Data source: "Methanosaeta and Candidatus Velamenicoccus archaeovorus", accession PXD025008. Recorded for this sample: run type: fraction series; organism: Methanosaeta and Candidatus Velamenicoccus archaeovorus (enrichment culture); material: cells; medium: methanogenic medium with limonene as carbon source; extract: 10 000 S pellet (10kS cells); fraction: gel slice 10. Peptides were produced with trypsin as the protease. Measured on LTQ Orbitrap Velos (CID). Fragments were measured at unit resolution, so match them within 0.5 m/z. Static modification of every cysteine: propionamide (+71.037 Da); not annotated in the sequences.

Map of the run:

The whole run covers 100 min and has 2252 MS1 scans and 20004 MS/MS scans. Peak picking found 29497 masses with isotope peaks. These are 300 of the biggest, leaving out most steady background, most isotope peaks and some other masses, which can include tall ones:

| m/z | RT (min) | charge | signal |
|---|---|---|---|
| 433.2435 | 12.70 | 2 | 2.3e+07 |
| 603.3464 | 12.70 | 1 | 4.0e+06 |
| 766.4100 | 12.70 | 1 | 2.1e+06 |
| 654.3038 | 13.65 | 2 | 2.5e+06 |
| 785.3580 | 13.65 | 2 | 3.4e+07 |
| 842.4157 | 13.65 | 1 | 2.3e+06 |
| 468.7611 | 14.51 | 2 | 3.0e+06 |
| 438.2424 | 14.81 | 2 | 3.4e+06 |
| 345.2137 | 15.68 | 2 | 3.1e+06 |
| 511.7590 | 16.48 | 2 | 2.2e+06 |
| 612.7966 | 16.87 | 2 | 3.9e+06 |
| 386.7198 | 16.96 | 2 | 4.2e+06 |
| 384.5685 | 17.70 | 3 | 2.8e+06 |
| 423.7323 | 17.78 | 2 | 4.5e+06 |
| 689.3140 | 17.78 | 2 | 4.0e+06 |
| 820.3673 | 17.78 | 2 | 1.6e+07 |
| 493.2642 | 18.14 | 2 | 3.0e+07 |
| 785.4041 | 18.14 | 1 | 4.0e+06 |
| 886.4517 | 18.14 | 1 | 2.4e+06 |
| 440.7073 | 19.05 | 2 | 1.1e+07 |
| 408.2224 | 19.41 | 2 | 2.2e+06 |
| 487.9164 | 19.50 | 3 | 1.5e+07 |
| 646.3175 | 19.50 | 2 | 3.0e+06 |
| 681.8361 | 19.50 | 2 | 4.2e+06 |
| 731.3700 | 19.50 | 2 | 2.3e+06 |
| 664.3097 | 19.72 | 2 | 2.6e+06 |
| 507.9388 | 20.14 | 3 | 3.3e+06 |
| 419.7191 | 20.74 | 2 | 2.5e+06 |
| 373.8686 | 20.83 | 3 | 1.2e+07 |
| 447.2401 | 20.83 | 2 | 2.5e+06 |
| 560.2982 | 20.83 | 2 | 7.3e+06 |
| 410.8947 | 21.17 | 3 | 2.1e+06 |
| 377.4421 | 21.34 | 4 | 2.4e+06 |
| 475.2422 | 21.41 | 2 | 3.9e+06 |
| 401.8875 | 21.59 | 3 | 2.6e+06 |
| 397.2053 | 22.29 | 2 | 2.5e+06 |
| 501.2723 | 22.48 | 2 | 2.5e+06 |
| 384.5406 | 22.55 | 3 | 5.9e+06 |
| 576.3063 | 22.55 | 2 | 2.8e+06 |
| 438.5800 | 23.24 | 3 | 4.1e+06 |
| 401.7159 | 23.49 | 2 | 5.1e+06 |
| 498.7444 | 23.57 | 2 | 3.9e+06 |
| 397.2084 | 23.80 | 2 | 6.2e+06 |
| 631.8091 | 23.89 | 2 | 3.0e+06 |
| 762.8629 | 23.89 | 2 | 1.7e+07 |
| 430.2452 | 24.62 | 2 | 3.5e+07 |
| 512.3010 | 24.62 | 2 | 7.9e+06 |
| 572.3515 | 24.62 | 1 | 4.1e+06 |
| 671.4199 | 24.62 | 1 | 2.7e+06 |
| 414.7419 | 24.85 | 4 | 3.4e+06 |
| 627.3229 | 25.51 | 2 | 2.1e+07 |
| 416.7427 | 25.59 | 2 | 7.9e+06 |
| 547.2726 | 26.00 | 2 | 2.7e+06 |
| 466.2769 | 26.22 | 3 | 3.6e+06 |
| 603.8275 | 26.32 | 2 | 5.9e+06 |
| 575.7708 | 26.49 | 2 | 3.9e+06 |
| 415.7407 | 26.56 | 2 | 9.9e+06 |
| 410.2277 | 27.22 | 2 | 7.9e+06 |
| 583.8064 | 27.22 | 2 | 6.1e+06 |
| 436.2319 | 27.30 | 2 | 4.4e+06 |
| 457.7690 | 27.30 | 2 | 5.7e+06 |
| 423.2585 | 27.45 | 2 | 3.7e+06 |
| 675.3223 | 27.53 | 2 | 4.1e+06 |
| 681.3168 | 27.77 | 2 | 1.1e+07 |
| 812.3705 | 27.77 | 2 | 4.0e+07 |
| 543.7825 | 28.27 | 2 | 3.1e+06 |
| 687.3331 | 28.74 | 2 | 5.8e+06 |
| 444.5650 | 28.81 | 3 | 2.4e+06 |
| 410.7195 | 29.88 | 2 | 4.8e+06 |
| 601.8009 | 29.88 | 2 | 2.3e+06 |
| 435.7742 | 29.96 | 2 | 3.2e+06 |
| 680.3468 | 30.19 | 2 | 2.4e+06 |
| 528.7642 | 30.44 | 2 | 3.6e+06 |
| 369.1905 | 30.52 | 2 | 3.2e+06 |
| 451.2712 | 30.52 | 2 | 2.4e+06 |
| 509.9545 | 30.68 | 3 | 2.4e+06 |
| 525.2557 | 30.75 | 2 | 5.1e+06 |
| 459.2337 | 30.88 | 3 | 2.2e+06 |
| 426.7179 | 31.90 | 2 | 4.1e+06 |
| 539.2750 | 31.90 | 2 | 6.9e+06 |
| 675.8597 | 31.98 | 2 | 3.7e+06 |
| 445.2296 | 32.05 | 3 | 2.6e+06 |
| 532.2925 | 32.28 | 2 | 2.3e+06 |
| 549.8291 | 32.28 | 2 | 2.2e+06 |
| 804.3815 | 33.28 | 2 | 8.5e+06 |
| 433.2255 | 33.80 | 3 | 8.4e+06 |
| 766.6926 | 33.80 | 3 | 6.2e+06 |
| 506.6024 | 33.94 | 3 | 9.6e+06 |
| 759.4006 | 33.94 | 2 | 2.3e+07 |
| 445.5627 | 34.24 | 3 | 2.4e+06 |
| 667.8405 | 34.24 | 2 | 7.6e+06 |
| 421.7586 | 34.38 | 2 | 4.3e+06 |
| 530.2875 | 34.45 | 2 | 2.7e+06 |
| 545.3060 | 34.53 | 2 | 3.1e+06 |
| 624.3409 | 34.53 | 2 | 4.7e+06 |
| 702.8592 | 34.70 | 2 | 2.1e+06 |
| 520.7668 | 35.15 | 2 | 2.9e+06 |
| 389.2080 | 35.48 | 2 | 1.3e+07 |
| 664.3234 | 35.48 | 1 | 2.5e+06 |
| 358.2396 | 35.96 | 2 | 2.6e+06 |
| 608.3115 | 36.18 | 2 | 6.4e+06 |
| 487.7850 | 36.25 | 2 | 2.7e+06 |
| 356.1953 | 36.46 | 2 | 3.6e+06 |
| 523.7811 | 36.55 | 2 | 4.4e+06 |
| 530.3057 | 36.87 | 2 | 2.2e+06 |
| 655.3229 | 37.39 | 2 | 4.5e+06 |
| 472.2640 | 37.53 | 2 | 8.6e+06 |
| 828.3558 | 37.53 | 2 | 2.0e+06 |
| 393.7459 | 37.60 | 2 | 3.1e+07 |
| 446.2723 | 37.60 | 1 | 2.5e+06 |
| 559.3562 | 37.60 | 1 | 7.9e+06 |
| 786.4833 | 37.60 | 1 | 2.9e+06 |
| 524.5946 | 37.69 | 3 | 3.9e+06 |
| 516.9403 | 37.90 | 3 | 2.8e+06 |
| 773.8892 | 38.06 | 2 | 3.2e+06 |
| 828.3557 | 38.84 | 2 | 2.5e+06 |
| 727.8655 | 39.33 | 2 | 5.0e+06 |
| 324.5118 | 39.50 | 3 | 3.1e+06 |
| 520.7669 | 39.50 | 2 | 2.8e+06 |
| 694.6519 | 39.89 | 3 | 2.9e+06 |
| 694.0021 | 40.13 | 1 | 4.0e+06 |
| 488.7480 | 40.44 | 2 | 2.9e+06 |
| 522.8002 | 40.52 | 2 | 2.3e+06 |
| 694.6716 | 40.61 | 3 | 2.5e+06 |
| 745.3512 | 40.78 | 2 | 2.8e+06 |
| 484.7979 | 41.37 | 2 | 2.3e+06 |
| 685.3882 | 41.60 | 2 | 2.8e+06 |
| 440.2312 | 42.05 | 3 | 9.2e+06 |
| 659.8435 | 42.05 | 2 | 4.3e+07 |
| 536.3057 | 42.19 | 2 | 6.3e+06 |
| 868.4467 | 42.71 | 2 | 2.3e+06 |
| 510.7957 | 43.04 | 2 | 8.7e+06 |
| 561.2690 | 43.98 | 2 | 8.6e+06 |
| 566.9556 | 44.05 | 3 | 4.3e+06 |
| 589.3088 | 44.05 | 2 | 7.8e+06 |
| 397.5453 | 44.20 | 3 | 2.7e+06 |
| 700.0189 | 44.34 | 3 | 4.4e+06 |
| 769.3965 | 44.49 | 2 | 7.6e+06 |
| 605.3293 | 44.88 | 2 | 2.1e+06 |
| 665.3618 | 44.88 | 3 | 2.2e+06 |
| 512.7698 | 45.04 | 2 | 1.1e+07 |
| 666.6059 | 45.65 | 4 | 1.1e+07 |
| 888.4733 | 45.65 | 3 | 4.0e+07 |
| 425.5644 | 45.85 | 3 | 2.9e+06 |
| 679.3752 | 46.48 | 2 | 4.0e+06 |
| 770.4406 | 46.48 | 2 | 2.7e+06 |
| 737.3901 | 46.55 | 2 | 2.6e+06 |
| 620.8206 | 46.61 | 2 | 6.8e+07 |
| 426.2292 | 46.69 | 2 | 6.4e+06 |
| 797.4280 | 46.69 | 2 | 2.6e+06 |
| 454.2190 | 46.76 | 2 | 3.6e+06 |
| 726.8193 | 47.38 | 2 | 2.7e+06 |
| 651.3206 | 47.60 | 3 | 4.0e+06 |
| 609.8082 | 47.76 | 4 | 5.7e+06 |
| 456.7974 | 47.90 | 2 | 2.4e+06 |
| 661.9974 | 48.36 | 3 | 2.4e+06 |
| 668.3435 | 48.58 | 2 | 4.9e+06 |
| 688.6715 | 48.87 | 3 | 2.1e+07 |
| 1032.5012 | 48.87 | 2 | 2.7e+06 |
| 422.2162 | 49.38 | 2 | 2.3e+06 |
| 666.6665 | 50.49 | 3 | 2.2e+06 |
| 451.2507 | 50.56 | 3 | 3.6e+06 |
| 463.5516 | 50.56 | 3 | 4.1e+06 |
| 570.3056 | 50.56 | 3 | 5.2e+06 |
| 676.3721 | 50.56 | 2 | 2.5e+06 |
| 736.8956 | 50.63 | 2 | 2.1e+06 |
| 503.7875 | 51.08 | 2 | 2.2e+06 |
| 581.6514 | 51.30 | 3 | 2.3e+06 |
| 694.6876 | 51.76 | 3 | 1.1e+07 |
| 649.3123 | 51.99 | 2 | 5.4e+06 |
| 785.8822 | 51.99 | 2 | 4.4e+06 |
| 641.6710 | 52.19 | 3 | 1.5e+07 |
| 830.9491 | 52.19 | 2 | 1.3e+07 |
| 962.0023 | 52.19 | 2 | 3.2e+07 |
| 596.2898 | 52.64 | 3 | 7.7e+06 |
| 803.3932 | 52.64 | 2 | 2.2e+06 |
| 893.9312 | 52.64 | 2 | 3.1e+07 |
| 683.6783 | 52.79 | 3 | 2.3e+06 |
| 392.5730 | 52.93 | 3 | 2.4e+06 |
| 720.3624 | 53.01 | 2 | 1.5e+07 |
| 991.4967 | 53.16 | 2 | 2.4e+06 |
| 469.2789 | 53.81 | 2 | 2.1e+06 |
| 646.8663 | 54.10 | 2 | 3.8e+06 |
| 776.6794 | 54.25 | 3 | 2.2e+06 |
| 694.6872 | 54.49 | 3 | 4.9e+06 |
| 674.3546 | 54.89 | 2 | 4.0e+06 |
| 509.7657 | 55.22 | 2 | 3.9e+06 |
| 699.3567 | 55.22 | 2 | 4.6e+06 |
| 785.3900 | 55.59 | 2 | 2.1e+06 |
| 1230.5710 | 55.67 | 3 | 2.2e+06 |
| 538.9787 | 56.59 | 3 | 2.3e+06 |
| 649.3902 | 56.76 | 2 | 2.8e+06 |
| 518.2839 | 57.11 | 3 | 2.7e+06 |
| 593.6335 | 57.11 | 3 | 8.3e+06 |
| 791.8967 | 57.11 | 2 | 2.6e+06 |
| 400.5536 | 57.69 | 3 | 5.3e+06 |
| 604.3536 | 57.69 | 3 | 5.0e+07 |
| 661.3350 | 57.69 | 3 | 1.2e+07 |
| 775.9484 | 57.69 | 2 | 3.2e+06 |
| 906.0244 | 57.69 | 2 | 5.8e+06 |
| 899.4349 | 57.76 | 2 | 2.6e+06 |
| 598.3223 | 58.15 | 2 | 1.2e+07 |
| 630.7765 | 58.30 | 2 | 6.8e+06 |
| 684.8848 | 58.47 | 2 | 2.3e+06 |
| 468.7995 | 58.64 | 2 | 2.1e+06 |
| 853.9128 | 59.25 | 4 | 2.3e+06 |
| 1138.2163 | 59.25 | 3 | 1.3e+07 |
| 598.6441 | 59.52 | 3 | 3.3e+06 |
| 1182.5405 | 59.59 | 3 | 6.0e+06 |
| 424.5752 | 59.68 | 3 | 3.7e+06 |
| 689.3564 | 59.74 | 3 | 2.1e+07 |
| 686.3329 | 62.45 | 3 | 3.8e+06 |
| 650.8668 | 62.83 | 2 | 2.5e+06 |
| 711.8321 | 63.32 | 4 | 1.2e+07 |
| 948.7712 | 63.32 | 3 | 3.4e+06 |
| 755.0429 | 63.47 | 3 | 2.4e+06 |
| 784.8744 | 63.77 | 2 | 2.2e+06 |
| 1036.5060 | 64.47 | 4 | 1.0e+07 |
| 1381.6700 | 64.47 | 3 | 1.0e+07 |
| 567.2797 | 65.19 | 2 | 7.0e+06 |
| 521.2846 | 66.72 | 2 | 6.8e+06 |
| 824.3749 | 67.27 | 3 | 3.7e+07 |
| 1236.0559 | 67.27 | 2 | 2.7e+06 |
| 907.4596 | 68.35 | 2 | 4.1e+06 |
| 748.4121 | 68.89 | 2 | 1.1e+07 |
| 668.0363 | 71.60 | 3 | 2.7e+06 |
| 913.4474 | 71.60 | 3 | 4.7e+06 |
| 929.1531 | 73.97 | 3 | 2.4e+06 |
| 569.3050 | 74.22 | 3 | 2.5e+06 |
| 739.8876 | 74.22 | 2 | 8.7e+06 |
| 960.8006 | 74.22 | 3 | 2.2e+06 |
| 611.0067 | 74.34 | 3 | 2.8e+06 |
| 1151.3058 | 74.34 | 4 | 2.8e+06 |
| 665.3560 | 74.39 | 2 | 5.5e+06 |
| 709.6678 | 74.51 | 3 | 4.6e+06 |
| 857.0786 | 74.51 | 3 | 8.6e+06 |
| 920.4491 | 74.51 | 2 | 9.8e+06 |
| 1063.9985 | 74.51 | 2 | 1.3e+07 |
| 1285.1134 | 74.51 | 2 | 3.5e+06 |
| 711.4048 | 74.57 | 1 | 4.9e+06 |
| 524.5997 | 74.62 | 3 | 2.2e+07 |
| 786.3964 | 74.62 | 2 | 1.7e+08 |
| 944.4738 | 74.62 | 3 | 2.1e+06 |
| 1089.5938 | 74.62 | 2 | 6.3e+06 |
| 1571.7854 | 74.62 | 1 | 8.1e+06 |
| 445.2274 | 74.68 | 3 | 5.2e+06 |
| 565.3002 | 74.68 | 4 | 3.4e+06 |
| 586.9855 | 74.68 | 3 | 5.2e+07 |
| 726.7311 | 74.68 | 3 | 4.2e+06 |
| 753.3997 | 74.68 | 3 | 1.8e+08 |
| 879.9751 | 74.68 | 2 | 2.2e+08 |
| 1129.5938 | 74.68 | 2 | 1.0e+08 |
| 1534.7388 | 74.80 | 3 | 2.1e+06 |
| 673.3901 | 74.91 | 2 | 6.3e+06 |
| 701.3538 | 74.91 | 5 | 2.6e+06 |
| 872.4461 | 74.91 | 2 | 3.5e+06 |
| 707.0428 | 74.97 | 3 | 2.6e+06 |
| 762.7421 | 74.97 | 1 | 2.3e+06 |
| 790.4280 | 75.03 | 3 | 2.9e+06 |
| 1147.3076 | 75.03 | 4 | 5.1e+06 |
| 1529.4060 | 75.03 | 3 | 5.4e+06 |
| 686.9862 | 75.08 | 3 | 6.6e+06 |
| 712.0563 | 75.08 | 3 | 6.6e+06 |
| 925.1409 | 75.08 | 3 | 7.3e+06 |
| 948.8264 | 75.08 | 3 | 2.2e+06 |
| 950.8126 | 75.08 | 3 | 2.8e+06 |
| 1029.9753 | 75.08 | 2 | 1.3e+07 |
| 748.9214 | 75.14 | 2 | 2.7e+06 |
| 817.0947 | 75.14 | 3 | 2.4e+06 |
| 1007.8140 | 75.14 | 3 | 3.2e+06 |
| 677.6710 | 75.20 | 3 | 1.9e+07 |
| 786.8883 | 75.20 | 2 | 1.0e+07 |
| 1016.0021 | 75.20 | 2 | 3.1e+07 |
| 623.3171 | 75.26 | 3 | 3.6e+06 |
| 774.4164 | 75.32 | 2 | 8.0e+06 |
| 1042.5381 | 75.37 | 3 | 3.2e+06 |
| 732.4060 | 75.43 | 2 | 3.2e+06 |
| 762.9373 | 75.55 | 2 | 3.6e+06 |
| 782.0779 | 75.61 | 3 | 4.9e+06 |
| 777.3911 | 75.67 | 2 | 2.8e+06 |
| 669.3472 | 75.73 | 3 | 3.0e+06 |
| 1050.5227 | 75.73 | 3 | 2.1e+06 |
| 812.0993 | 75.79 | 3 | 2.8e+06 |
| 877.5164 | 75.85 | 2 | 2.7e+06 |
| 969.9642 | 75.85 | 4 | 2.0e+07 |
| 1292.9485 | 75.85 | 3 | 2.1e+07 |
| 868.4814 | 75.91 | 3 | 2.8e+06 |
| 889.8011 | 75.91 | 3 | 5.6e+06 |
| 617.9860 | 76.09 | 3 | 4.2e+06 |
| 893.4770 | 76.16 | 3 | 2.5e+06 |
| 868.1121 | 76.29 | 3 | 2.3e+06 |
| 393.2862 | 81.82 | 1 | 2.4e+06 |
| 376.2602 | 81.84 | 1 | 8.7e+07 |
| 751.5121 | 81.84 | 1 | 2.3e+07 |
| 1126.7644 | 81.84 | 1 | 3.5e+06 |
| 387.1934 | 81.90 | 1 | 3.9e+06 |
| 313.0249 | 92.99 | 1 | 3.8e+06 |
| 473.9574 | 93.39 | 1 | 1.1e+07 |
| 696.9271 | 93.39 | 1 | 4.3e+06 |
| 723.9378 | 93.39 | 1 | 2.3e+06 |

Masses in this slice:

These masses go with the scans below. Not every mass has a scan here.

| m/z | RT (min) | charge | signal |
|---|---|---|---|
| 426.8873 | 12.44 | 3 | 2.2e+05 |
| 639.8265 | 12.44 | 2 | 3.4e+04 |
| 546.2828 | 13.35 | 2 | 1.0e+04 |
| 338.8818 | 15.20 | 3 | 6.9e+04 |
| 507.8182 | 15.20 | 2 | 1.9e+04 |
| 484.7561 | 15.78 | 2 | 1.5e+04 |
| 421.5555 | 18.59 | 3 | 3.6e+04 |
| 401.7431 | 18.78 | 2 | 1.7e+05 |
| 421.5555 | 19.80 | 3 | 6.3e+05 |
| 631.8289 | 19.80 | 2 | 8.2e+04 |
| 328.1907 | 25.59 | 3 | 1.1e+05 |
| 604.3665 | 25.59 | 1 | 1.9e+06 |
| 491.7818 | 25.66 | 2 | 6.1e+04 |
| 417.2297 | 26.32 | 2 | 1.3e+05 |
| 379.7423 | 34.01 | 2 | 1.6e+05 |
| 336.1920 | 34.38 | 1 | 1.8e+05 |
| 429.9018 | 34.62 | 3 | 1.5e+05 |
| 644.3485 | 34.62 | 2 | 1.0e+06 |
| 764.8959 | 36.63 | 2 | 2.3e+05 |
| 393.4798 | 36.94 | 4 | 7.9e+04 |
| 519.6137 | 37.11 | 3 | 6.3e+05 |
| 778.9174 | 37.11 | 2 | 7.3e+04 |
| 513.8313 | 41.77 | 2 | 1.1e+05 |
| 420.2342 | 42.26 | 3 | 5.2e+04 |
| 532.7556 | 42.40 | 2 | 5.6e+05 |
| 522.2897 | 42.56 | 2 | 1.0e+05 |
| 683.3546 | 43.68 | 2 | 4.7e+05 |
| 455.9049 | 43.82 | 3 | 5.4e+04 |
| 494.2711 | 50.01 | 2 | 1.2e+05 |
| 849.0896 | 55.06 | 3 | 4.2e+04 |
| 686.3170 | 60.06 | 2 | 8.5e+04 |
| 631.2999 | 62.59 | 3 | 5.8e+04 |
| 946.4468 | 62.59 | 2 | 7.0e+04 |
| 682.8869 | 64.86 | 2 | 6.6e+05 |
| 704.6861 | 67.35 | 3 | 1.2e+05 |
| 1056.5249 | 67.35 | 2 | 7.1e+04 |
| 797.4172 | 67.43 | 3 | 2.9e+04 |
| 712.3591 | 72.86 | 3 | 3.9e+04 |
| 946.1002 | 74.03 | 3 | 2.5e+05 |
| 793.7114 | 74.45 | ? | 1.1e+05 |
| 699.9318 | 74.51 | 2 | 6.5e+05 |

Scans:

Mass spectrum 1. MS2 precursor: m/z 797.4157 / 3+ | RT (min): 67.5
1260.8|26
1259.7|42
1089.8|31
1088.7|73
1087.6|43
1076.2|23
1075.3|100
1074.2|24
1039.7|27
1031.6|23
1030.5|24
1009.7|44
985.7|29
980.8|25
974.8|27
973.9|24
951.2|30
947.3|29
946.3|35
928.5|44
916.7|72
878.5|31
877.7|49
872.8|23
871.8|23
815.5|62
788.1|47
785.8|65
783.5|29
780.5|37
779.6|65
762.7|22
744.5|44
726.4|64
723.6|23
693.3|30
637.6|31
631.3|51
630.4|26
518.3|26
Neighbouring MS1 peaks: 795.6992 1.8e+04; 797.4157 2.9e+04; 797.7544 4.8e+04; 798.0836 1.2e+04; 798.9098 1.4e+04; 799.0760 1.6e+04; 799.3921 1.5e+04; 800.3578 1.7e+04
Peak assignments: 518.3 y4, 631.3 y5, 744.5 y6, 815.5 y7, 928.5 y8, 1259.7 y11, 630.4 y11^2, 872.8 y16^2, 916.7 y17^2, 973.9 y18^2, 1009.7 y19^2, 1075.3 y20^2, 985.7 b19-18^2, 1260.8 y11 M+1
Assignment: QLMADSTAQGKPFSLALIDIDR
Reliability: 99%
Alternatives: -

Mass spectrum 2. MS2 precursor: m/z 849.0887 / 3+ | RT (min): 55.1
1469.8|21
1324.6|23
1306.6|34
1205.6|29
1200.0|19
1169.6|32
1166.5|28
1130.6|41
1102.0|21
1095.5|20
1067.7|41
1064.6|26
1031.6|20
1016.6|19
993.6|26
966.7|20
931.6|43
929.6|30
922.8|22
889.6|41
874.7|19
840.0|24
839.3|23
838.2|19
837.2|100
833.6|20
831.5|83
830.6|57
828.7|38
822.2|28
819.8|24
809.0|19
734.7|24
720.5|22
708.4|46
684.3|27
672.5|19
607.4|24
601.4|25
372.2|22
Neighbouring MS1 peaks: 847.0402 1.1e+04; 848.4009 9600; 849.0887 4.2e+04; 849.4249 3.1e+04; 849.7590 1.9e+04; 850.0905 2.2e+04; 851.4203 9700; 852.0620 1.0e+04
Peak assignments: 889.6 y9, 1205.6 y12, 708.4 y14^2, 809.0 y16^2, 931.6 y18^2, 1031.6 y20^2, 684.3 b8, 929.6 b10, 1016.6 b11, 1130.6 b12, 828.7 b17^2, 993.6 b20^2, 1064.6 b22^2, 1200.0 b25^2 or y24-18^2
Assignment: AGGAQVSLCASNPLSTQDDVAASLAK
Reliability: 90%
Alternatives: -

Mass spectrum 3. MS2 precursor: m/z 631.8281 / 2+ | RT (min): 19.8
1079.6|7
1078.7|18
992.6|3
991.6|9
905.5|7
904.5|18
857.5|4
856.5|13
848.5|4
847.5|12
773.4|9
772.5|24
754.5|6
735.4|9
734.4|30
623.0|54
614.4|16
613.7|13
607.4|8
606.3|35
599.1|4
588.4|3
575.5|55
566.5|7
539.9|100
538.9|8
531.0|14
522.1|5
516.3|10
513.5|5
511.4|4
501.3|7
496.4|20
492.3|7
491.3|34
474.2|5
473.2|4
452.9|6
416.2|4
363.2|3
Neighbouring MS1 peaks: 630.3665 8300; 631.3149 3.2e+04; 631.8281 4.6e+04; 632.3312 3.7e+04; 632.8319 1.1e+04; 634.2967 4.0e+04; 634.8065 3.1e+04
Peak assignments: 363.2 y3, 491.3 y4, 606.3 y5, 734.4 y6, 847.5 y7, 904.5 y8, 452.9 y8^2, 991.6 y9, 496.4 y9^2, 1078.7 y10, 539.9 y10^2, 575.5 y11^2, 416.2 b5, 772.5 b8, 516.3 b10^2, 473.2 y4-18, 474.2 y4-17, 588.4 y5-18, 531.0 y10-18^2, 511.4 b6-18, 754.5 b8-18, 501.3 a6, 623.0 parent-18^2, 492.3 y4 M+1, 607.4 y5 M+1, 735.4 y6 M+1, 773.4 b8 M+1, 848.5 y7 M+1, 905.5 y8 M+1, 992.6 y9 M+1, 1079.6 y10 M+1
Assignment: IASSGLKDQMGR
Reliability: 99%
Alternatives: -

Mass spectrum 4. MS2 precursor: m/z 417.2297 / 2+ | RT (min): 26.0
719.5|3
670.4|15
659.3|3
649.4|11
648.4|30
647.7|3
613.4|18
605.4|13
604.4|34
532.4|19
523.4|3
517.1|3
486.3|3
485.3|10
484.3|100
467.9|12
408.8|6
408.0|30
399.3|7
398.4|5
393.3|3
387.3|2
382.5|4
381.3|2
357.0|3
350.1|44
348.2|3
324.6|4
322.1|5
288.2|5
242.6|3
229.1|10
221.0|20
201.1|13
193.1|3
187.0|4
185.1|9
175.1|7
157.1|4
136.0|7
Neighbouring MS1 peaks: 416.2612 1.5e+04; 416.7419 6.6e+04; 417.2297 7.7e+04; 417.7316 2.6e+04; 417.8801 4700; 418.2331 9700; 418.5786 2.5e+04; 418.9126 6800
Peak assignments: 175.1 y1, 288.2 y2, 387.3 y3, 484.3 y4, 613.4 y5, 670.4 y6, 221.0 b2, 350.1 b3, 659.3 b6, 157.1 y1-18, 193.1 a2, 322.1 a3, 408.0 parent-18^2, 485.3 y4 M+1
Assignment: YGEPVLR
Reliability: 99%
Alternatives: -

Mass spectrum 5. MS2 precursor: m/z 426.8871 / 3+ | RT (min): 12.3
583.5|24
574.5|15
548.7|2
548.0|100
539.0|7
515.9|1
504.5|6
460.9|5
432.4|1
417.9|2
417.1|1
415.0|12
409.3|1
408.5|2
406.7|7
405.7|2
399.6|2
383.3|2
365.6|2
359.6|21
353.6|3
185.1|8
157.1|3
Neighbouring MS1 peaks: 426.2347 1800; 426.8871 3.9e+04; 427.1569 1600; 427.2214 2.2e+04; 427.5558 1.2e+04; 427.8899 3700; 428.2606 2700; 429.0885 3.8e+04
Relative to scan 3, this peptide measures about 16.00 Da heavier. Shifted by that mass, divided by the ion's charge: that scan's y8^2 to 460.9, y9^2 to 504.5, y10^2 to 548.0, y11^2 to 583.5.
Peak assignments: 460.9 y8^2, 504.5 y9^2, 548.0 y10^2, 583.5 y11^2, 185.1 b2, 359.6 y10-18^3, 574.5 y11-18^2
Assignment: IASSGLKDQM(ox)GR
Reliability: 90%
Alternatives: -

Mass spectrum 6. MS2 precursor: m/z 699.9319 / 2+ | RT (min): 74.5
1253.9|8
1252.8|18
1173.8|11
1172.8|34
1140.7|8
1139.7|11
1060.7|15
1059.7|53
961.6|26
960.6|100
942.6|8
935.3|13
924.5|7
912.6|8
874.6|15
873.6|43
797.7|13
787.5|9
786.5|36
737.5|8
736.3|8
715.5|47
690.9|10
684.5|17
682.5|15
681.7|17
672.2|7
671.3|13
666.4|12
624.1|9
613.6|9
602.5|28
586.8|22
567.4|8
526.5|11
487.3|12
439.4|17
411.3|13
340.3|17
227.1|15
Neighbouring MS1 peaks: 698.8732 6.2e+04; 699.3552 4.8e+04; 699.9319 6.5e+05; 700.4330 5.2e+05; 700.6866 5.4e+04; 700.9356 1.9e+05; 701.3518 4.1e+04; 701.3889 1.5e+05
Peak assignments: 487.3 y4, 602.5 y5, 715.5 y6, 786.5 y7, 873.6 y8, 960.6 y9, 1059.7 y10, 1172.8 y11, 586.8 y11^2, 227.1 b2, 340.3 b3, 439.4 b4, 526.5 b5, 613.6 b6, 684.5 b7, 797.7 b8, 912.6 b9, 1139.7 b11, 1252.8 b12, 942.6 y9-18, 666.4 b7-18, 690.9 parent-18^2, 787.5 y7 M+1, 874.6 y8 M+1, 961.6 y9 M+1, 1060.7 y10 M+1, 1140.7 b11 M+1, 1173.8 y11 M+1, 1253.9 b12 M+1
Assignment: LLIVSSAIDNLLK
Reliability: 99%
Alternatives: -

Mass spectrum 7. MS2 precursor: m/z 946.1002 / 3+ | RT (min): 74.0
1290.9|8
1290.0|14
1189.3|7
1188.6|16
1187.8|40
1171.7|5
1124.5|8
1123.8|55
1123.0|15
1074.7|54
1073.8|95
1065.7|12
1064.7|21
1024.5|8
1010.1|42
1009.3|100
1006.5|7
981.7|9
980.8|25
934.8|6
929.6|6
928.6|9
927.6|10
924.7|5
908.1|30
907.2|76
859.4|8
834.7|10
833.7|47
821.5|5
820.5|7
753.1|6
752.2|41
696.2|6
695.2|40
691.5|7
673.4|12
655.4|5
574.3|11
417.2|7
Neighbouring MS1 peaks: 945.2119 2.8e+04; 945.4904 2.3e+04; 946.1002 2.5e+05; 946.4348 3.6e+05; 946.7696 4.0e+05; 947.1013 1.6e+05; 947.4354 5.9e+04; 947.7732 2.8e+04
Peak assignments: 927.6 y7, 695.2 y11^2, 752.2 y12^2, 833.7 y13^2, 907.2 y14^2, 980.8 y15^2, 1009.3 y16^2, 1073.8 y17^2, 1123.0 y18^2, 1187.8 y19^2, 1290.0 y21^2, 691.5 b6, 820.5 b7, 1024.5 b9, 1171.7 b10, 574.3 b5-18, 859.4 b8-18, 1006.5 b9-18, 673.4 b6-18 or y16^3, 1064.7 y8 or y17-18^2
Assignment: EEGFEVEGFFYNPNIHPYSEYLR
Reliability: 99%
Alternatives: -

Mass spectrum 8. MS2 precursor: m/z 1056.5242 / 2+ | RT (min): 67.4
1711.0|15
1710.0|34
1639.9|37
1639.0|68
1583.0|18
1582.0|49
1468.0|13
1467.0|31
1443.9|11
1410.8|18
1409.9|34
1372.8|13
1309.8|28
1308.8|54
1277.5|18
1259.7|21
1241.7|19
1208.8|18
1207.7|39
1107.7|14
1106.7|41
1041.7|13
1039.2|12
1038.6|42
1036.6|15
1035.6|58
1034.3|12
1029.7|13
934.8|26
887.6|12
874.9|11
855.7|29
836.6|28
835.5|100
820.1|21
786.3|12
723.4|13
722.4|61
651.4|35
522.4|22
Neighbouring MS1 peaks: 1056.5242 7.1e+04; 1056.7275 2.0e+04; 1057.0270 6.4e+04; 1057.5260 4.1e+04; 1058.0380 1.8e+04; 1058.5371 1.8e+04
Peak assignments: 522.4 y4, 651.4 y5, 722.4 y6, 835.5 y7, 934.8 y8, 1035.6 y9, 1106.7 y10, 1207.7 y11, 1308.8 y12, 1409.9 y13, 1467.0 y14, 1582.0 y15, 1639.0 y16, 820.1 y16^2, 1710.0 y17, 855.7 y17^2, 786.3 b9-18, 1259.7 b14-18, 1372.8 b15-18, 1443.9 b16-18, 723.4 y6 M+1, 836.6 y7 M+1, 1036.6 y9 M+1, 1107.7 y10 M+1, 1208.8 y11 M+1, 1309.8 y12 M+1, 1410.8 y13 M+1, 1468.0 y14 M+1, 1583.0 y15 M+1, 1639.9 y16 M+1, 1711.0 y17 M+1
Assignment: TSDVAGDGTTTATVLAEAIYR
Reliability: 99%
Alternatives: -

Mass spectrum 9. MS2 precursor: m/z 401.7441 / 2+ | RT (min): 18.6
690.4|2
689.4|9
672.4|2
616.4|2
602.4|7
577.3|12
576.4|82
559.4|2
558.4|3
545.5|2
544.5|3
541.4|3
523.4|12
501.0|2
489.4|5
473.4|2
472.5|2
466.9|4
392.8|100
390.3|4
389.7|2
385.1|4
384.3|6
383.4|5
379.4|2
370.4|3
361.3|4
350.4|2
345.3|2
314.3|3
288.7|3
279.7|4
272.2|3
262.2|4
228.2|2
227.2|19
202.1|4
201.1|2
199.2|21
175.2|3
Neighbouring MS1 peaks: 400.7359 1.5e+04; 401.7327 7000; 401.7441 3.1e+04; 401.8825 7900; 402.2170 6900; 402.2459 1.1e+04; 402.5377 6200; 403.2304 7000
Peak assignments: 175.2 y1, 262.2 y2, 361.3 y3, 489.4 y4, 576.4 y5, 288.7 y5^2, 689.4 y6, 227.2 b2, 314.3 b3, 541.4 b5, 558.4 y5-18, 672.4 y6-17, 523.4 b5-18, 199.2 a2, 392.8 parent-18^2, 577.3 y5 M+1, 690.4 y6 M+1
Assignment: LLSQVSR
Reliability: 99%
Alternatives: -

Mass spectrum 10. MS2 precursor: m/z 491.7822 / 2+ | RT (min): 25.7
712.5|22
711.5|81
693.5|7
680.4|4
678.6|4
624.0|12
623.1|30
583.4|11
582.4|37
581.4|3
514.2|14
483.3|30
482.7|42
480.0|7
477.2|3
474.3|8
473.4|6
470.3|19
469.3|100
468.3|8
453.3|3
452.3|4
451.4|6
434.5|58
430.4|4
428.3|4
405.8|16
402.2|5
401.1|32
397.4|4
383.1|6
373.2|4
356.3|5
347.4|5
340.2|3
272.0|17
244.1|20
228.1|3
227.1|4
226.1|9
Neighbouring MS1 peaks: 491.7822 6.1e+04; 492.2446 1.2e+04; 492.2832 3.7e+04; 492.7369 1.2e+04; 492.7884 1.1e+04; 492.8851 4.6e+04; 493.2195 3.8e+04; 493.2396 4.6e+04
Peak assignments: 469.3 y4, 582.4 y5, 711.5 y6, 356.3 y6^2, 405.8 y7^2, 434.5 y8^2, 272.0 b3, 401.1 b4, 514.2 b5, 226.1 y2-18, 693.5 y6-18, 383.1 b4-18, 244.1 y2 or a3, 482.7 parent-18^2, 402.2 b4 M+1, 470.3 y4 M+1, 583.4 y5 M+1, 712.5 y6 M+1
Assignment: DGVEIPKPK
Reliability: 99%
Alternatives: -

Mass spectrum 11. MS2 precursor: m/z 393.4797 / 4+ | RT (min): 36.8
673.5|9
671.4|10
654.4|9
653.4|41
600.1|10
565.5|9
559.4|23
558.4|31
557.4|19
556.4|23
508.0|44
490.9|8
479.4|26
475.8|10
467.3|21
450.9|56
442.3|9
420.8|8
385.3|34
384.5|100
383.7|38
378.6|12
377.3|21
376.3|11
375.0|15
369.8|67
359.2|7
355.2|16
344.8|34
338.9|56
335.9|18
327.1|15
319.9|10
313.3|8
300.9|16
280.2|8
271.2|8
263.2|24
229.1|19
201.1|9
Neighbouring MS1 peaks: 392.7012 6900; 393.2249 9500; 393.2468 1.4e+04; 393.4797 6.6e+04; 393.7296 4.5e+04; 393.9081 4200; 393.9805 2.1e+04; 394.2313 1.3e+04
Peak assignments: 280.2 y4^2, 344.8 y5^2, 450.9 y7^2, 479.4 y8^2, 508.0 y9^2, 338.9 y9^3, 565.5 y10^2, 355.2 b3, 671.4 b7, 442.3 b4 or b9^2
Assignment: KLLSDGGLVEHFKK
Reliability: 99%
Alternatives: -

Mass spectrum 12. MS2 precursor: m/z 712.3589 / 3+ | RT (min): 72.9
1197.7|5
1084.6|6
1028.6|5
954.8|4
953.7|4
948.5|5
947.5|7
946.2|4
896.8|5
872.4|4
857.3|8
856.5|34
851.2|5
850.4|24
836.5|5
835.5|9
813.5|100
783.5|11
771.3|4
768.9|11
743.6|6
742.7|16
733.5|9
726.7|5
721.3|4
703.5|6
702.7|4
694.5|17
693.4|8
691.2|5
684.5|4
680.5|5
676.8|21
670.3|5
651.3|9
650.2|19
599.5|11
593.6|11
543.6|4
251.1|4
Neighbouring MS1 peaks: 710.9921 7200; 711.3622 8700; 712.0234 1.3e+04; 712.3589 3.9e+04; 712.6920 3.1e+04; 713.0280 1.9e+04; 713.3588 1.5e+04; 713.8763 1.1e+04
Peak assignments: 721.3 y7, 835.5 y8, 593.6 b11^2, 742.7 b14^2, 771.3 b15^2, 703.5 y7-18, 733.5 b14-18^2, 650.2 b12^2 or y6, 836.5 y8 M+1
Assignment: AIGEDKLMDIVLNAGAEDMK at M+2
Reliability: 90%
Alternatives: -

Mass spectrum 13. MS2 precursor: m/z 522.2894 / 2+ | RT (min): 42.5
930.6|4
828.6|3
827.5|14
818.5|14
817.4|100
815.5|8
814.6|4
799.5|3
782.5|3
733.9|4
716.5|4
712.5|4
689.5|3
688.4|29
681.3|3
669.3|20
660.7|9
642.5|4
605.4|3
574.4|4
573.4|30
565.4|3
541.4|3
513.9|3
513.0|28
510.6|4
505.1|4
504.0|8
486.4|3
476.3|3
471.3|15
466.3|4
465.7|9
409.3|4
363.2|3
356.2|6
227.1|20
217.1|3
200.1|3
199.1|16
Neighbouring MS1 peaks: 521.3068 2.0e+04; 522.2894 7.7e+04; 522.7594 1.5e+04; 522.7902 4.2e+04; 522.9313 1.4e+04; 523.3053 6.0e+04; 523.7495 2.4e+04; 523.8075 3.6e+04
Peak assignments: 363.2 y3, 476.3 y4, 573.4 y5, 688.4 y6, 817.4 y7, 409.3 y7^2, 930.6 y8, 465.7 y8^2, 227.1 b2, 356.2 b3, 471.3 b4, 681.3 b6, 782.5 b7, 799.5 y7-18, 199.1 a2, 574.4 y5 M+1, 689.5 y6 M+1, 818.5 y7 M+1
Assignment: LLEDPLTSR
Reliability: 99%
Alternatives: -

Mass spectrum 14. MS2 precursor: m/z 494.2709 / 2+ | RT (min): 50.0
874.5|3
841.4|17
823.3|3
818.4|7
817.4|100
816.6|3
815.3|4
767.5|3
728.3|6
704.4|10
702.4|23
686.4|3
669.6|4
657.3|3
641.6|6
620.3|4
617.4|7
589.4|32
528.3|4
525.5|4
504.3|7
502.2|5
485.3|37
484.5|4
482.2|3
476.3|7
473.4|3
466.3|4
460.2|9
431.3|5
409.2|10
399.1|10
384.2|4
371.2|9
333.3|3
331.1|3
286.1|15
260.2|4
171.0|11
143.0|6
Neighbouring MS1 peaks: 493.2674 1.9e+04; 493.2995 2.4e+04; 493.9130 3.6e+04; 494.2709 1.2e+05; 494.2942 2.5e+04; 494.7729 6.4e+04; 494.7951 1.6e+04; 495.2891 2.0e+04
Peak assignments: 260.2 y2, 460.2 y4, 589.4 y5, 702.4 y6, 817.4 y7, 409.2 y7^2, 171.0 b2, 286.1 b3, 399.1 b4, 528.3 b5, 657.3 b6, 728.3 b7, 841.4 b8, 823.3 b8-18, 143.0 a2, 371.2 a4, 485.3 parent-18^2, 818.4 y7 M+1
Assignment: GLDLEEALK
Reliability: 99%
Alternatives: -

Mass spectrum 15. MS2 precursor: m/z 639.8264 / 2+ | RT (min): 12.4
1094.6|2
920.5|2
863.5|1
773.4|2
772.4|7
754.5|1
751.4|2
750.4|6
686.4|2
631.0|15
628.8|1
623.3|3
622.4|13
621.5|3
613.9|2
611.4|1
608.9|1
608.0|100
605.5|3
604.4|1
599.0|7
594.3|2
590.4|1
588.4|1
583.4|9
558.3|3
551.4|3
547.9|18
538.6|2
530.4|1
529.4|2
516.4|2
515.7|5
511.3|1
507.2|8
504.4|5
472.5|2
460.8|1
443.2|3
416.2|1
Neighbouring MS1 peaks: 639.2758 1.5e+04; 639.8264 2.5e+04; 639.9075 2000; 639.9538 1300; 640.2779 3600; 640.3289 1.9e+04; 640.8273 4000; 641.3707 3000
Same neutral mass as scan 5, in a different charge state and at about the same time. Shared peaks include that scan's y9^2, y10^2 and y11^2.
Peak assignments: 507.2 y4, 622.4 y5, 750.4 y6, 920.5 y8, 504.4 y9^2, 547.9 y10^2, 583.4 y11^2, 772.4 b8, 631.0 parent-18^2, 623.3 y5 M+1, 751.4 y6 M+1, 773.4 b8 M+1
Assignment: IASSGLKDQM(ox)GR
Reliability: 99%
Alternatives: -

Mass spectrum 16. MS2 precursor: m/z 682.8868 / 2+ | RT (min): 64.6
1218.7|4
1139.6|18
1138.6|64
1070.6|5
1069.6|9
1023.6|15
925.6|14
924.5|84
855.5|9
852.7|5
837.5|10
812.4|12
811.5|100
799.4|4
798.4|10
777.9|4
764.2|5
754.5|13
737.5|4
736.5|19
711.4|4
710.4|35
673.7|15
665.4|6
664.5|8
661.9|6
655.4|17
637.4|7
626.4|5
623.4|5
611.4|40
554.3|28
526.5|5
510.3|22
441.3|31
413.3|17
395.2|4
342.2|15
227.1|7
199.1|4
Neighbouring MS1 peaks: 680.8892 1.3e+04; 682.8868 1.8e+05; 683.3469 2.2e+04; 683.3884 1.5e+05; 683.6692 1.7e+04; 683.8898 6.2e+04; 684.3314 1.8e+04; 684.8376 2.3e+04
Peak assignments: 395.2 y3, 510.3 y4, 611.4 y5, 710.4 y6, 811.5 y7, 924.5 y8, 1023.6 y9, 1138.6 y10, 626.4 y11^2, 227.1 b2, 342.2 b3, 441.3 b4, 554.3 b5, 655.4 b6, 754.5 b7, 855.5 b8, 1218.7 b11, 637.4 b6-18, 736.5 b7-18, 837.5 b8-18, 199.1 a2, 413.3 a4, 526.5 a5, 673.7 parent-18^2, 711.4 y6 M+1, 737.5 b7-18 M+1, 812.4 y7 M+1, 925.6 y8 M+1, 1139.6 y10 M+1
Assignment: LIDVITVTDFTK
Reliability: 99%
Alternatives: -

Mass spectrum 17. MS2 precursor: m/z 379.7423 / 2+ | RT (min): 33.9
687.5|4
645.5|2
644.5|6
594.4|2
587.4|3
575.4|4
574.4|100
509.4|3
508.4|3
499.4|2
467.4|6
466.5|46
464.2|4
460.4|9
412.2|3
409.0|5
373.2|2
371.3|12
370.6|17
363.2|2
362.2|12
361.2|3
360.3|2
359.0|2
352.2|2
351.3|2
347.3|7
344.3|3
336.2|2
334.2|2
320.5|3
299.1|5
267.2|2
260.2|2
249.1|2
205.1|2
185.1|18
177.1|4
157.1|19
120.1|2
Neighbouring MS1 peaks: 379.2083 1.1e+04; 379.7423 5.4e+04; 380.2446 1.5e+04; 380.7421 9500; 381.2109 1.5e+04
Peak assignments: 347.3 y3, 460.4 y4, 574.4 y5, 687.5 y6, 344.3 y6^2, 185.1 b2, 299.1 b3, 412.2 b4, 594.4 b6-18, 157.1 a2, 370.6 parent-18^2, 575.4 y5 M+1
Assignment: ALNISLK
Reliability: 99%
Alternatives: -

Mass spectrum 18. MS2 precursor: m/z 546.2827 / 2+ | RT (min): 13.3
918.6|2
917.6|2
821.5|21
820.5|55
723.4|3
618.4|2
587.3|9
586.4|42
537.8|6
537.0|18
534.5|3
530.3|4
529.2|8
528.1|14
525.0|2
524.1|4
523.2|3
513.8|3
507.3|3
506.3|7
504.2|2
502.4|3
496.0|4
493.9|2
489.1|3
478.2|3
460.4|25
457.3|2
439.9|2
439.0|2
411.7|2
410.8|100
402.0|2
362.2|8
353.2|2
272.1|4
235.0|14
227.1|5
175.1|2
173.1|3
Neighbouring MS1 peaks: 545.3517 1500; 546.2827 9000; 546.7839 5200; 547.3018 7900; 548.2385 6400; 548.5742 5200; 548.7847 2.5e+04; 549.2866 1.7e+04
Peak assignments: 175.1 y1, 586.4 y5, 723.4 y6, 362.2 y6^2, 820.5 y7, 410.8 y7^2, 460.4 y8^2, 173.1 b2, 506.3 b5, 537.0 parent-18^2, 507.3 b5 M+1, 587.3 y5 M+1, 821.5 y7 M+1
Assignment: TAVPHPQADR
Reliability: 99%
Alternatives: -

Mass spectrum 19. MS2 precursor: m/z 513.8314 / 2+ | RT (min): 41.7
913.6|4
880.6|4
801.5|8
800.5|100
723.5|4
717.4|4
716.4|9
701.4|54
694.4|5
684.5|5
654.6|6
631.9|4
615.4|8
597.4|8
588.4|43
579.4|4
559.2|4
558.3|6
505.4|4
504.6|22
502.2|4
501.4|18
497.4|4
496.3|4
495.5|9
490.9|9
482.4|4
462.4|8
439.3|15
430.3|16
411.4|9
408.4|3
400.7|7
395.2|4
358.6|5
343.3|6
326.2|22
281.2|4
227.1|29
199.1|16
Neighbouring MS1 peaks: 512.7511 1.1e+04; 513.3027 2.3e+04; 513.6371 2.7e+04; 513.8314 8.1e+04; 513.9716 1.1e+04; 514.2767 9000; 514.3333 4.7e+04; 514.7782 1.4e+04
Peak assignments: 343.3 y3, 430.3 y4, 501.4 y5, 588.4 y6, 701.4 y7, 800.5 y8, 400.7 y8^2, 913.6 y9, 227.1 b2, 439.3 b4, 597.4 b6, 684.5 b7, 880.6 b9, 579.4 b6-18, 199.1 a2, 411.4 a4, 326.2 b3 or y3-17, 504.6 parent-18^2, 801.5 y8 M+1
Assignment: ILVLSASPVK
Reliability: 99%
Alternatives: -

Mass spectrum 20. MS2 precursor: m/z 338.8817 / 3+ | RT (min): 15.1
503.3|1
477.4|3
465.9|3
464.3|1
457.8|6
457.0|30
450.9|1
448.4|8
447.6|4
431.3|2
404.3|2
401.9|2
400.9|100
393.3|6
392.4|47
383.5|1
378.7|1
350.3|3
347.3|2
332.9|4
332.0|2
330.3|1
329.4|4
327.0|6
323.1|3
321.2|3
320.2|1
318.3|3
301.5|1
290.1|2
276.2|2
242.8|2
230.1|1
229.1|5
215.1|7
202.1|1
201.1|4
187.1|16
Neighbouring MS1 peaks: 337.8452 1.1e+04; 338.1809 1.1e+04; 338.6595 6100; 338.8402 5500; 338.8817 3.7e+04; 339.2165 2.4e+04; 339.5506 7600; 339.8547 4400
Peak assignments: 350.3 y6^2, 400.9 y7^2, 457.0 y8^2, 215.1 b2, 187.1 a2
Assignment: TITPVVTRK
Reliability: 98%
Alternatives: -

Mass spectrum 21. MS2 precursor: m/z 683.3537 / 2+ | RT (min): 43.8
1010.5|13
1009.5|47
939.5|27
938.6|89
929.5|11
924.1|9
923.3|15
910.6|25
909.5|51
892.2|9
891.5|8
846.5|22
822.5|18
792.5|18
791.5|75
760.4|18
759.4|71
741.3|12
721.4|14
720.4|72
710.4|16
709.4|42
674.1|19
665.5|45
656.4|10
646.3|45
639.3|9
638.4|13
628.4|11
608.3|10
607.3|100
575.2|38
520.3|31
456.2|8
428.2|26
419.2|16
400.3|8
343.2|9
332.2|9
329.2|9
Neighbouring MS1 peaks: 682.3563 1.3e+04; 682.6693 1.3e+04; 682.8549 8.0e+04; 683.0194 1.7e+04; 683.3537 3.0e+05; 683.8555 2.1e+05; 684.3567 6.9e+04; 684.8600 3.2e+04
Peak assignments: 332.2 y4, 419.2 y5, 520.3 y6, 607.3 y7, 720.4 y8, 791.5 y9, 938.6 y10, 1009.5 y11, 428.2 b5, 575.2 b6, 646.3 b7, 759.4 b8, 846.5 b9, 628.4 b7-18, 929.5 b10-18, 329.2 a4, 400.3 a5, 608.3 y7 M+1, 721.4 y8 M+1, 760.4 b8 M+1, 792.5 y9 M+1, 939.5 y10 M+1, 1010.5 y11 M+1
Assignment: AGDIAFAISTSGGAK
Reliability: 99%
Alternatives: -

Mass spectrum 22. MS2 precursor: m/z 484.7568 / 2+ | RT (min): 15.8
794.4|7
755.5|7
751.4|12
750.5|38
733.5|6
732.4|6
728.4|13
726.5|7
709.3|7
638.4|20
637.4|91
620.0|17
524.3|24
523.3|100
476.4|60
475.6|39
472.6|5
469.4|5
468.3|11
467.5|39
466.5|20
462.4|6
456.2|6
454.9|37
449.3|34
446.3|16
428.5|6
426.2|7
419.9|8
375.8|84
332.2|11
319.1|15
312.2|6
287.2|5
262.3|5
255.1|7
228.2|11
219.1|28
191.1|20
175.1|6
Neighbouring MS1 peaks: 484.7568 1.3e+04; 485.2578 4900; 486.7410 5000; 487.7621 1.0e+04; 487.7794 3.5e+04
Peak assignments: 175.1 y1, 312.2 y2, 426.2 y3, 523.3 y4, 262.3 y4^2, 637.4 y5, 319.1 y5^2, 750.5 y6, 375.8 y6^2, 449.3 y7^2, 219.1 b2, 332.2 b3, 446.3 b4, 794.4 b7, 732.4 y6-18, 733.5 y6-17, 191.1 a2, 475.6 parent-18^2, 524.3 y4 M+1, 638.4 y5 M+1, 751.4 y6 M+1
Assignment: AFINPNHR
Reliability: 99%
Alternatives: -

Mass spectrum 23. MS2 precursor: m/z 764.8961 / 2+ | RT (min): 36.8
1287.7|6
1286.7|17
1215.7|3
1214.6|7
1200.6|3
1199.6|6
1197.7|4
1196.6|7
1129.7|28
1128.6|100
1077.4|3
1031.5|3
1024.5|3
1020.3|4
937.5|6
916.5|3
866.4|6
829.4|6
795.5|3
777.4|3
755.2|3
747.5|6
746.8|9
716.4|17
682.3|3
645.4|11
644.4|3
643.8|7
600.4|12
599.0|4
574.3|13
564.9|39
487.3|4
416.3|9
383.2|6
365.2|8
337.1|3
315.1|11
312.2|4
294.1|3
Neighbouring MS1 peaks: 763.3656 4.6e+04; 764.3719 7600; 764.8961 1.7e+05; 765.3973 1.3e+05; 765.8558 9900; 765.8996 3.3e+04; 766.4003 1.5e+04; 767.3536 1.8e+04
Peak assignments: 315.1 y3, 416.3 y4, 487.3 y5, 574.3 y6, 645.4 y7, 716.4 y8, 829.4 y9, 916.5 y10, 1031.5 y11, 1128.6 y12, 564.9 y12^2, 1199.6 y13, 600.4 y13^2, 1286.7 y14, 643.8 y14^2, 1214.6 b13, 312.2 b3-18, 383.2 b4-18, 682.3 b7-18, 795.5 b8-18, 866.4 b9-18, 937.5 b10-18, 1024.5 b11-18, 1196.6 b13-18, 1129.7 y12 M+1, 1197.7 b13-18 M+1, 1200.6 y13 M+1, 1215.7 b13 M+1, 1287.7 y14 M+1
Assignment: EISAPDSLAASATPAK
Reliability: 99%
Alternatives: -

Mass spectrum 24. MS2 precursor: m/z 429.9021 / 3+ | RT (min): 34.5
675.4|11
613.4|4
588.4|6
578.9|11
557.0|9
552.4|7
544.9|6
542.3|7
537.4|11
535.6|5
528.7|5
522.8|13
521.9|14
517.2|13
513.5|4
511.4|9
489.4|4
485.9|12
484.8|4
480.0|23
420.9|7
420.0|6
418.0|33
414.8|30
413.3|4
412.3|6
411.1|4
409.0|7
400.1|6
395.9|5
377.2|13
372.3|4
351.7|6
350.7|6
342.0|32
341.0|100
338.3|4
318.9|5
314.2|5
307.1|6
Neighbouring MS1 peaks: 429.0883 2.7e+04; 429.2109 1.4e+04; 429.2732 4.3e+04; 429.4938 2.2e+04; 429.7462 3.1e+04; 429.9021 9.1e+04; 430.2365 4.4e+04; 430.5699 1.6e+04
Peak assignments: 418.0 y4, 517.2 y5, 588.4 y6, 675.4 y7, 338.3 y7^2, 542.3 b5, 521.9 y11-18^2, 578.9 y12-18^2, 377.2 b8-18^2
Assignment: INANEASAVASLK
Reliability: 98%
Alternatives: -

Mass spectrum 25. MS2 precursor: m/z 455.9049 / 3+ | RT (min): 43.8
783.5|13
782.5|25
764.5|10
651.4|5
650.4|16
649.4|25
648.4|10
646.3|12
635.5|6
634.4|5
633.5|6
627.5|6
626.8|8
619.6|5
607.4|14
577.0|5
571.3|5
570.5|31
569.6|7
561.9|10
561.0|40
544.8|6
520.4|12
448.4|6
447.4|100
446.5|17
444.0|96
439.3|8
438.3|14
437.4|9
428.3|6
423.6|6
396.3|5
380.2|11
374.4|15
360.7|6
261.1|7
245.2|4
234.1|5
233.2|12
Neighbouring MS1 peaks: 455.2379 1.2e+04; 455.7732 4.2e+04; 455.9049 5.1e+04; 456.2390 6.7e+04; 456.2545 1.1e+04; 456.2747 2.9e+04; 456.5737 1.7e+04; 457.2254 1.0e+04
Same neutral mass as scan 21, at another charge and at about the same time. Recurring here: scan 21's b5, b7, y6 and y7.
Peak assignments: 520.4 y6, 607.4 y7, 360.7 y8^2, 396.3 y9^2, 619.6 y13^2, 428.3 b5, 646.3 b7, 380.2 b8^2
Assignment: AGDIAFAISTSGGAK
Reliability: 90%
Alternatives: -

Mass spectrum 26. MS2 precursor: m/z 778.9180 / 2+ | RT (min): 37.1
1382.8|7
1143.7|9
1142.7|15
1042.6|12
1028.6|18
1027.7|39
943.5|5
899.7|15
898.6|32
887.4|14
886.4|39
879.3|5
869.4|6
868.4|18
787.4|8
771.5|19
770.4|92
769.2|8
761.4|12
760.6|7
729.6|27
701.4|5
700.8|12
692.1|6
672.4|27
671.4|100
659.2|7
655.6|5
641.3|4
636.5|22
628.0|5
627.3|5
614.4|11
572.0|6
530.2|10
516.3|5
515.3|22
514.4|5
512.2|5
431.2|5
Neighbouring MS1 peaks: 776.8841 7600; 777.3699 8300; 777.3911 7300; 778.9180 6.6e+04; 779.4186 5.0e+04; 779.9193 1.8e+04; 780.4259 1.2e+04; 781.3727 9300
Peak assignments: 515.3 y4, 614.4 y5, 671.4 y6, 898.6 y8, 1027.7 y9, 514.4 y9^2, 1142.7 y10, 572.0 y10^2, 636.5 y11^2, 700.8 y12^2, 729.6 y13^2, 530.2 b5, 659.2 b6, 787.4 b7, 886.4 b8, 943.5 b9, 1042.6 b10, 512.2 b5-18, 641.3 b6-18, 868.4 b8-18, 516.3 y4 M+1, 672.4 y6 M+1, 887.4 b8 M+1, 899.7 y8 M+1, 1028.6 y9 M+1, 1143.7 y10 M+1
Assignment: VGEEDEKVGVNIIR
Reliability: 99%
Alternatives: -

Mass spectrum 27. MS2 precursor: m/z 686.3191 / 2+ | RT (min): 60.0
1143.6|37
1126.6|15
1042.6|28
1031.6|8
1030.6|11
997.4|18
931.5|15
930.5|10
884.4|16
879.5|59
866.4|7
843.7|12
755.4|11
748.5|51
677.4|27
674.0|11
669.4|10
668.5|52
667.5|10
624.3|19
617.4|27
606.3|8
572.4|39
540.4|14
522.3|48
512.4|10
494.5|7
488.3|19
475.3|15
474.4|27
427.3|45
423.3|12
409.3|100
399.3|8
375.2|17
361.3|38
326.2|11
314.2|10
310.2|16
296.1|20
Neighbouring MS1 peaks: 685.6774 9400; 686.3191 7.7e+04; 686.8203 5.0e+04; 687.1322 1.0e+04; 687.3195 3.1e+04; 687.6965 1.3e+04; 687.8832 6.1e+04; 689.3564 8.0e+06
Peak assignments: 375.2 y3, 488.3 y4, 617.4 y5, 748.5 y6, 879.5 y7, 1042.6 y8, 1143.6 y9, 572.4 y9^2, 624.3 b5, 755.4 b6, 884.4 b7, 997.4 b8, 1126.6 b9, 606.3 b5-18, 866.4 b7-18, 677.4 parent-18^2
Assignment: DITYMMEIEAR
Reliability: 99%
Alternatives: -

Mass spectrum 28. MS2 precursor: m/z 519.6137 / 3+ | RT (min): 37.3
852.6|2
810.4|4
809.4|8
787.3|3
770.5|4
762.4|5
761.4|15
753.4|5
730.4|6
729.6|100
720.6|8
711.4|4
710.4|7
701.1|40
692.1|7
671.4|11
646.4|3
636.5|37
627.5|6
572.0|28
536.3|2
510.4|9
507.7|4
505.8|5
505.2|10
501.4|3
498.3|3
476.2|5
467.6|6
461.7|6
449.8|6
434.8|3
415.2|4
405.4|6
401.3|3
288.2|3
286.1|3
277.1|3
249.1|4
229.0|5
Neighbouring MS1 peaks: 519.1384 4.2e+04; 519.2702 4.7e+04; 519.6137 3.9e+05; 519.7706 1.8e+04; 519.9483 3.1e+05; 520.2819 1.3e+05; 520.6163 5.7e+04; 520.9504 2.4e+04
The same neutral mass as scan 26, at another charge and at about the same time. Shared peaks include scan 26's b7, y6, y10^2, y11^2, y12^2 and y13^2.
Peak assignments: 288.2 y2, 401.3 y3, 671.4 y6, 770.5 y7, 449.8 y8^2, 572.0 y10^2, 636.5 y11^2, 701.1 y12^2, 729.6 y13^2, 286.1 b3, 415.2 b4, 787.3 b7, 498.3 y4-17, 505.2 y9-18^2, 720.6 y13-18^2
Assignment: VGEEDEKVGVNIIR
Reliability: 99%
Alternatives: -

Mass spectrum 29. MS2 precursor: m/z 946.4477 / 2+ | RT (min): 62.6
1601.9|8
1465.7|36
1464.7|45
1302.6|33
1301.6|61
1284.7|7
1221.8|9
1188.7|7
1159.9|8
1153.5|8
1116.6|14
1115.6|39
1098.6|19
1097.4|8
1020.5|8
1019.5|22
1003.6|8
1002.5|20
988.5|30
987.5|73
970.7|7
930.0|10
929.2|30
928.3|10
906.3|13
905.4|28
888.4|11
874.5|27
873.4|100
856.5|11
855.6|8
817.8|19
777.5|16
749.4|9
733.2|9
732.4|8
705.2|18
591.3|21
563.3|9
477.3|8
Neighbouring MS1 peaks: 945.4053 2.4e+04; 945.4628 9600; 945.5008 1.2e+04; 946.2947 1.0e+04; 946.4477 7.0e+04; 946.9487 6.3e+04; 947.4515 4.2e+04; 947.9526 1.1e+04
Peak assignments: 477.3 y4, 705.2 y6, 873.4 y8, 987.5 y9, 1115.6 y10, 1301.6 y11, 1464.7 y12, 733.2 y12^2, 817.8 y14^2, 777.5 b6, 905.4 b7, 1019.5 b8, 1116.6 b9, 855.6 y8-18, 856.5 y8-17, 888.4 b7-17, 1002.5 b8-17, 563.3 a5, 749.4 a6, 591.3 y5 or b5, 1098.6 b9-18 or y10-17, 874.5 y8 M+1, 906.3 b7 M+1, 988.5 y9 M+1, 1003.6 b8-17 M+1, 1020.5 b8 M+1, 1302.6 y11 M+1, 1465.7 y12 M+1
Assignment: WAGIYWQNPANNWGSK
Reliability: 99%
Alternatives: -

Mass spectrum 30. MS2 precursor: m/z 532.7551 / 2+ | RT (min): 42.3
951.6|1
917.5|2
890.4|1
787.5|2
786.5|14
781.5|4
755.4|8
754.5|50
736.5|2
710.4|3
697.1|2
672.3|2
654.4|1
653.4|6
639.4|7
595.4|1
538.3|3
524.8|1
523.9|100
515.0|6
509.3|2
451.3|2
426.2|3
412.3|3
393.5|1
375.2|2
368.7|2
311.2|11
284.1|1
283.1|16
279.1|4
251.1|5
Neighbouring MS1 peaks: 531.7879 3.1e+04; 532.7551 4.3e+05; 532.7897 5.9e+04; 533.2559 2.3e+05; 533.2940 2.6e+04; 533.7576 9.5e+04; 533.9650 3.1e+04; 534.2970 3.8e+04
Peak assignments: 451.3 y3, 538.3 y4, 653.4 y5, 754.5 y6, 311.2 b2, 412.3 b3, 736.5 y6-18, 283.1 a2, 523.9 parent-18^2, 654.4 y5 M+1, 755.4 y6 M+1
Assignment: FYTDSYLR
Reliability: 99%
Alternatives: -

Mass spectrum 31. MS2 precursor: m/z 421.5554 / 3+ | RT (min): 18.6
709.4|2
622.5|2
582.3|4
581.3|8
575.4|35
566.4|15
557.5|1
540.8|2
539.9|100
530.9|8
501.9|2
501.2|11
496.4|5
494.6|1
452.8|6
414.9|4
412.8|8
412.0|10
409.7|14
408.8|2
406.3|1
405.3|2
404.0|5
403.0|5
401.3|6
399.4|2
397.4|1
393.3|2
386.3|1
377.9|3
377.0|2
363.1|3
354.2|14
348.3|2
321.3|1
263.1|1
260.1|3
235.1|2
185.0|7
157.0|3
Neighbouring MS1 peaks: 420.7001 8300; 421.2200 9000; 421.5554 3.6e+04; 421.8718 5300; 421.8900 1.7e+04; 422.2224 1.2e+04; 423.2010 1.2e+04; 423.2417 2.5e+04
The same neutral mass as scan 3, at another charge. Shared peaks include scan 3's y3, y8^2, y9^2, y10^2 and y11^2.
Peak assignments: 363.1 y3, 452.8 y8^2, 496.4 y9^2, 539.9 y10^2, 575.4 y11^2, 185.0 b2, 530.9 y10-18^2, 354.2 y10-18^3, 566.4 y11-18^2
Assignment: IASSGLKDQMGR
Reliability: 98%
Alternatives: -

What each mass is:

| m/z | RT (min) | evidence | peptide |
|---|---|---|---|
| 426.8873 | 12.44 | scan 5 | IASSGLKDQM(ox)GR |
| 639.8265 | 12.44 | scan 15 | IASSGLKDQM(ox)GR |
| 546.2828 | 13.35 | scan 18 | TAVPHPQADR |
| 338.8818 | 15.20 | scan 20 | TITPVVTRK |
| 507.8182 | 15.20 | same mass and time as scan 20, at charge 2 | TITPVVTRK |
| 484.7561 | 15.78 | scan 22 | AFINPNHR |
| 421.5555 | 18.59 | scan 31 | IASSGLKDQMGR |
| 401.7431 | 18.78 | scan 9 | LLSQVSR |
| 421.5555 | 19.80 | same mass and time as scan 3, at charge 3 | IASSGLKDQMGR |
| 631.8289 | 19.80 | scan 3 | IASSGLKDQMGR |
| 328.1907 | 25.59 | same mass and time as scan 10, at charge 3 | DGVEIPKPK |
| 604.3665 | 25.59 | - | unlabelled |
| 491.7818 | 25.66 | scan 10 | DGVEIPKPK |
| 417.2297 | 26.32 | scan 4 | YGEPVLR |
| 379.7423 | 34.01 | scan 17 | ALNISLK |
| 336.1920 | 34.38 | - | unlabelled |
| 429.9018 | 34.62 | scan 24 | INANEASAVASLK |
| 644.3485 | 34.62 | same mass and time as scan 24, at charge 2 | INANEASAVASLK |
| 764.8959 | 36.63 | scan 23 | EISAPDSLAASATPAK |
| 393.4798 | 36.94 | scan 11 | KLLSDGGLVEHFKK |
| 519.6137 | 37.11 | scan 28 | VGEEDEKVGVNIIR |
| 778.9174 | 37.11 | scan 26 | VGEEDEKVGVNIIR |
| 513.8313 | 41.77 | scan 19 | ILVLSASPVK |
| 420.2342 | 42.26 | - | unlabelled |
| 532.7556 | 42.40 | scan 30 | FYTDSYLR |
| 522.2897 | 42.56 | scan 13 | LLEDPLTSR |
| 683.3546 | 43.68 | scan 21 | AGDIAFAISTSGGAK |
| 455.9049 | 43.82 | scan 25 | AGDIAFAISTSGGAK |
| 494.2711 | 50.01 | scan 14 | GLDLEEALK |
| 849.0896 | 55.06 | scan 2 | AGGAQVSLCASNPLSTQDDVAASLAK |
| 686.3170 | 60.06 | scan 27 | DITYMMEIEAR |
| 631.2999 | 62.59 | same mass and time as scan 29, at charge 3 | WAGIYWQNPANNWGSK |
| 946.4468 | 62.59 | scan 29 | WAGIYWQNPANNWGSK |
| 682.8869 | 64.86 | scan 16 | LIDVITVTDFTK |
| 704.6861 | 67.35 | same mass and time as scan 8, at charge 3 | TSDVAGDGTTTATVLAEAIYR |
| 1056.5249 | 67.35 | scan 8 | TSDVAGDGTTTATVLAEAIYR |
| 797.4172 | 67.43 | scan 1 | QLMADSTAQGKPFSLALIDIDR |
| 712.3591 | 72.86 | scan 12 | AIGEDKLMDIVLNAGAEDMK at M+2 |
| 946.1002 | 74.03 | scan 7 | EEGFEVEGFFYNPNIHPYSEYLR |
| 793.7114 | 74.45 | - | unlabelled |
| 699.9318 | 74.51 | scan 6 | LLIVSSAIDNLLK |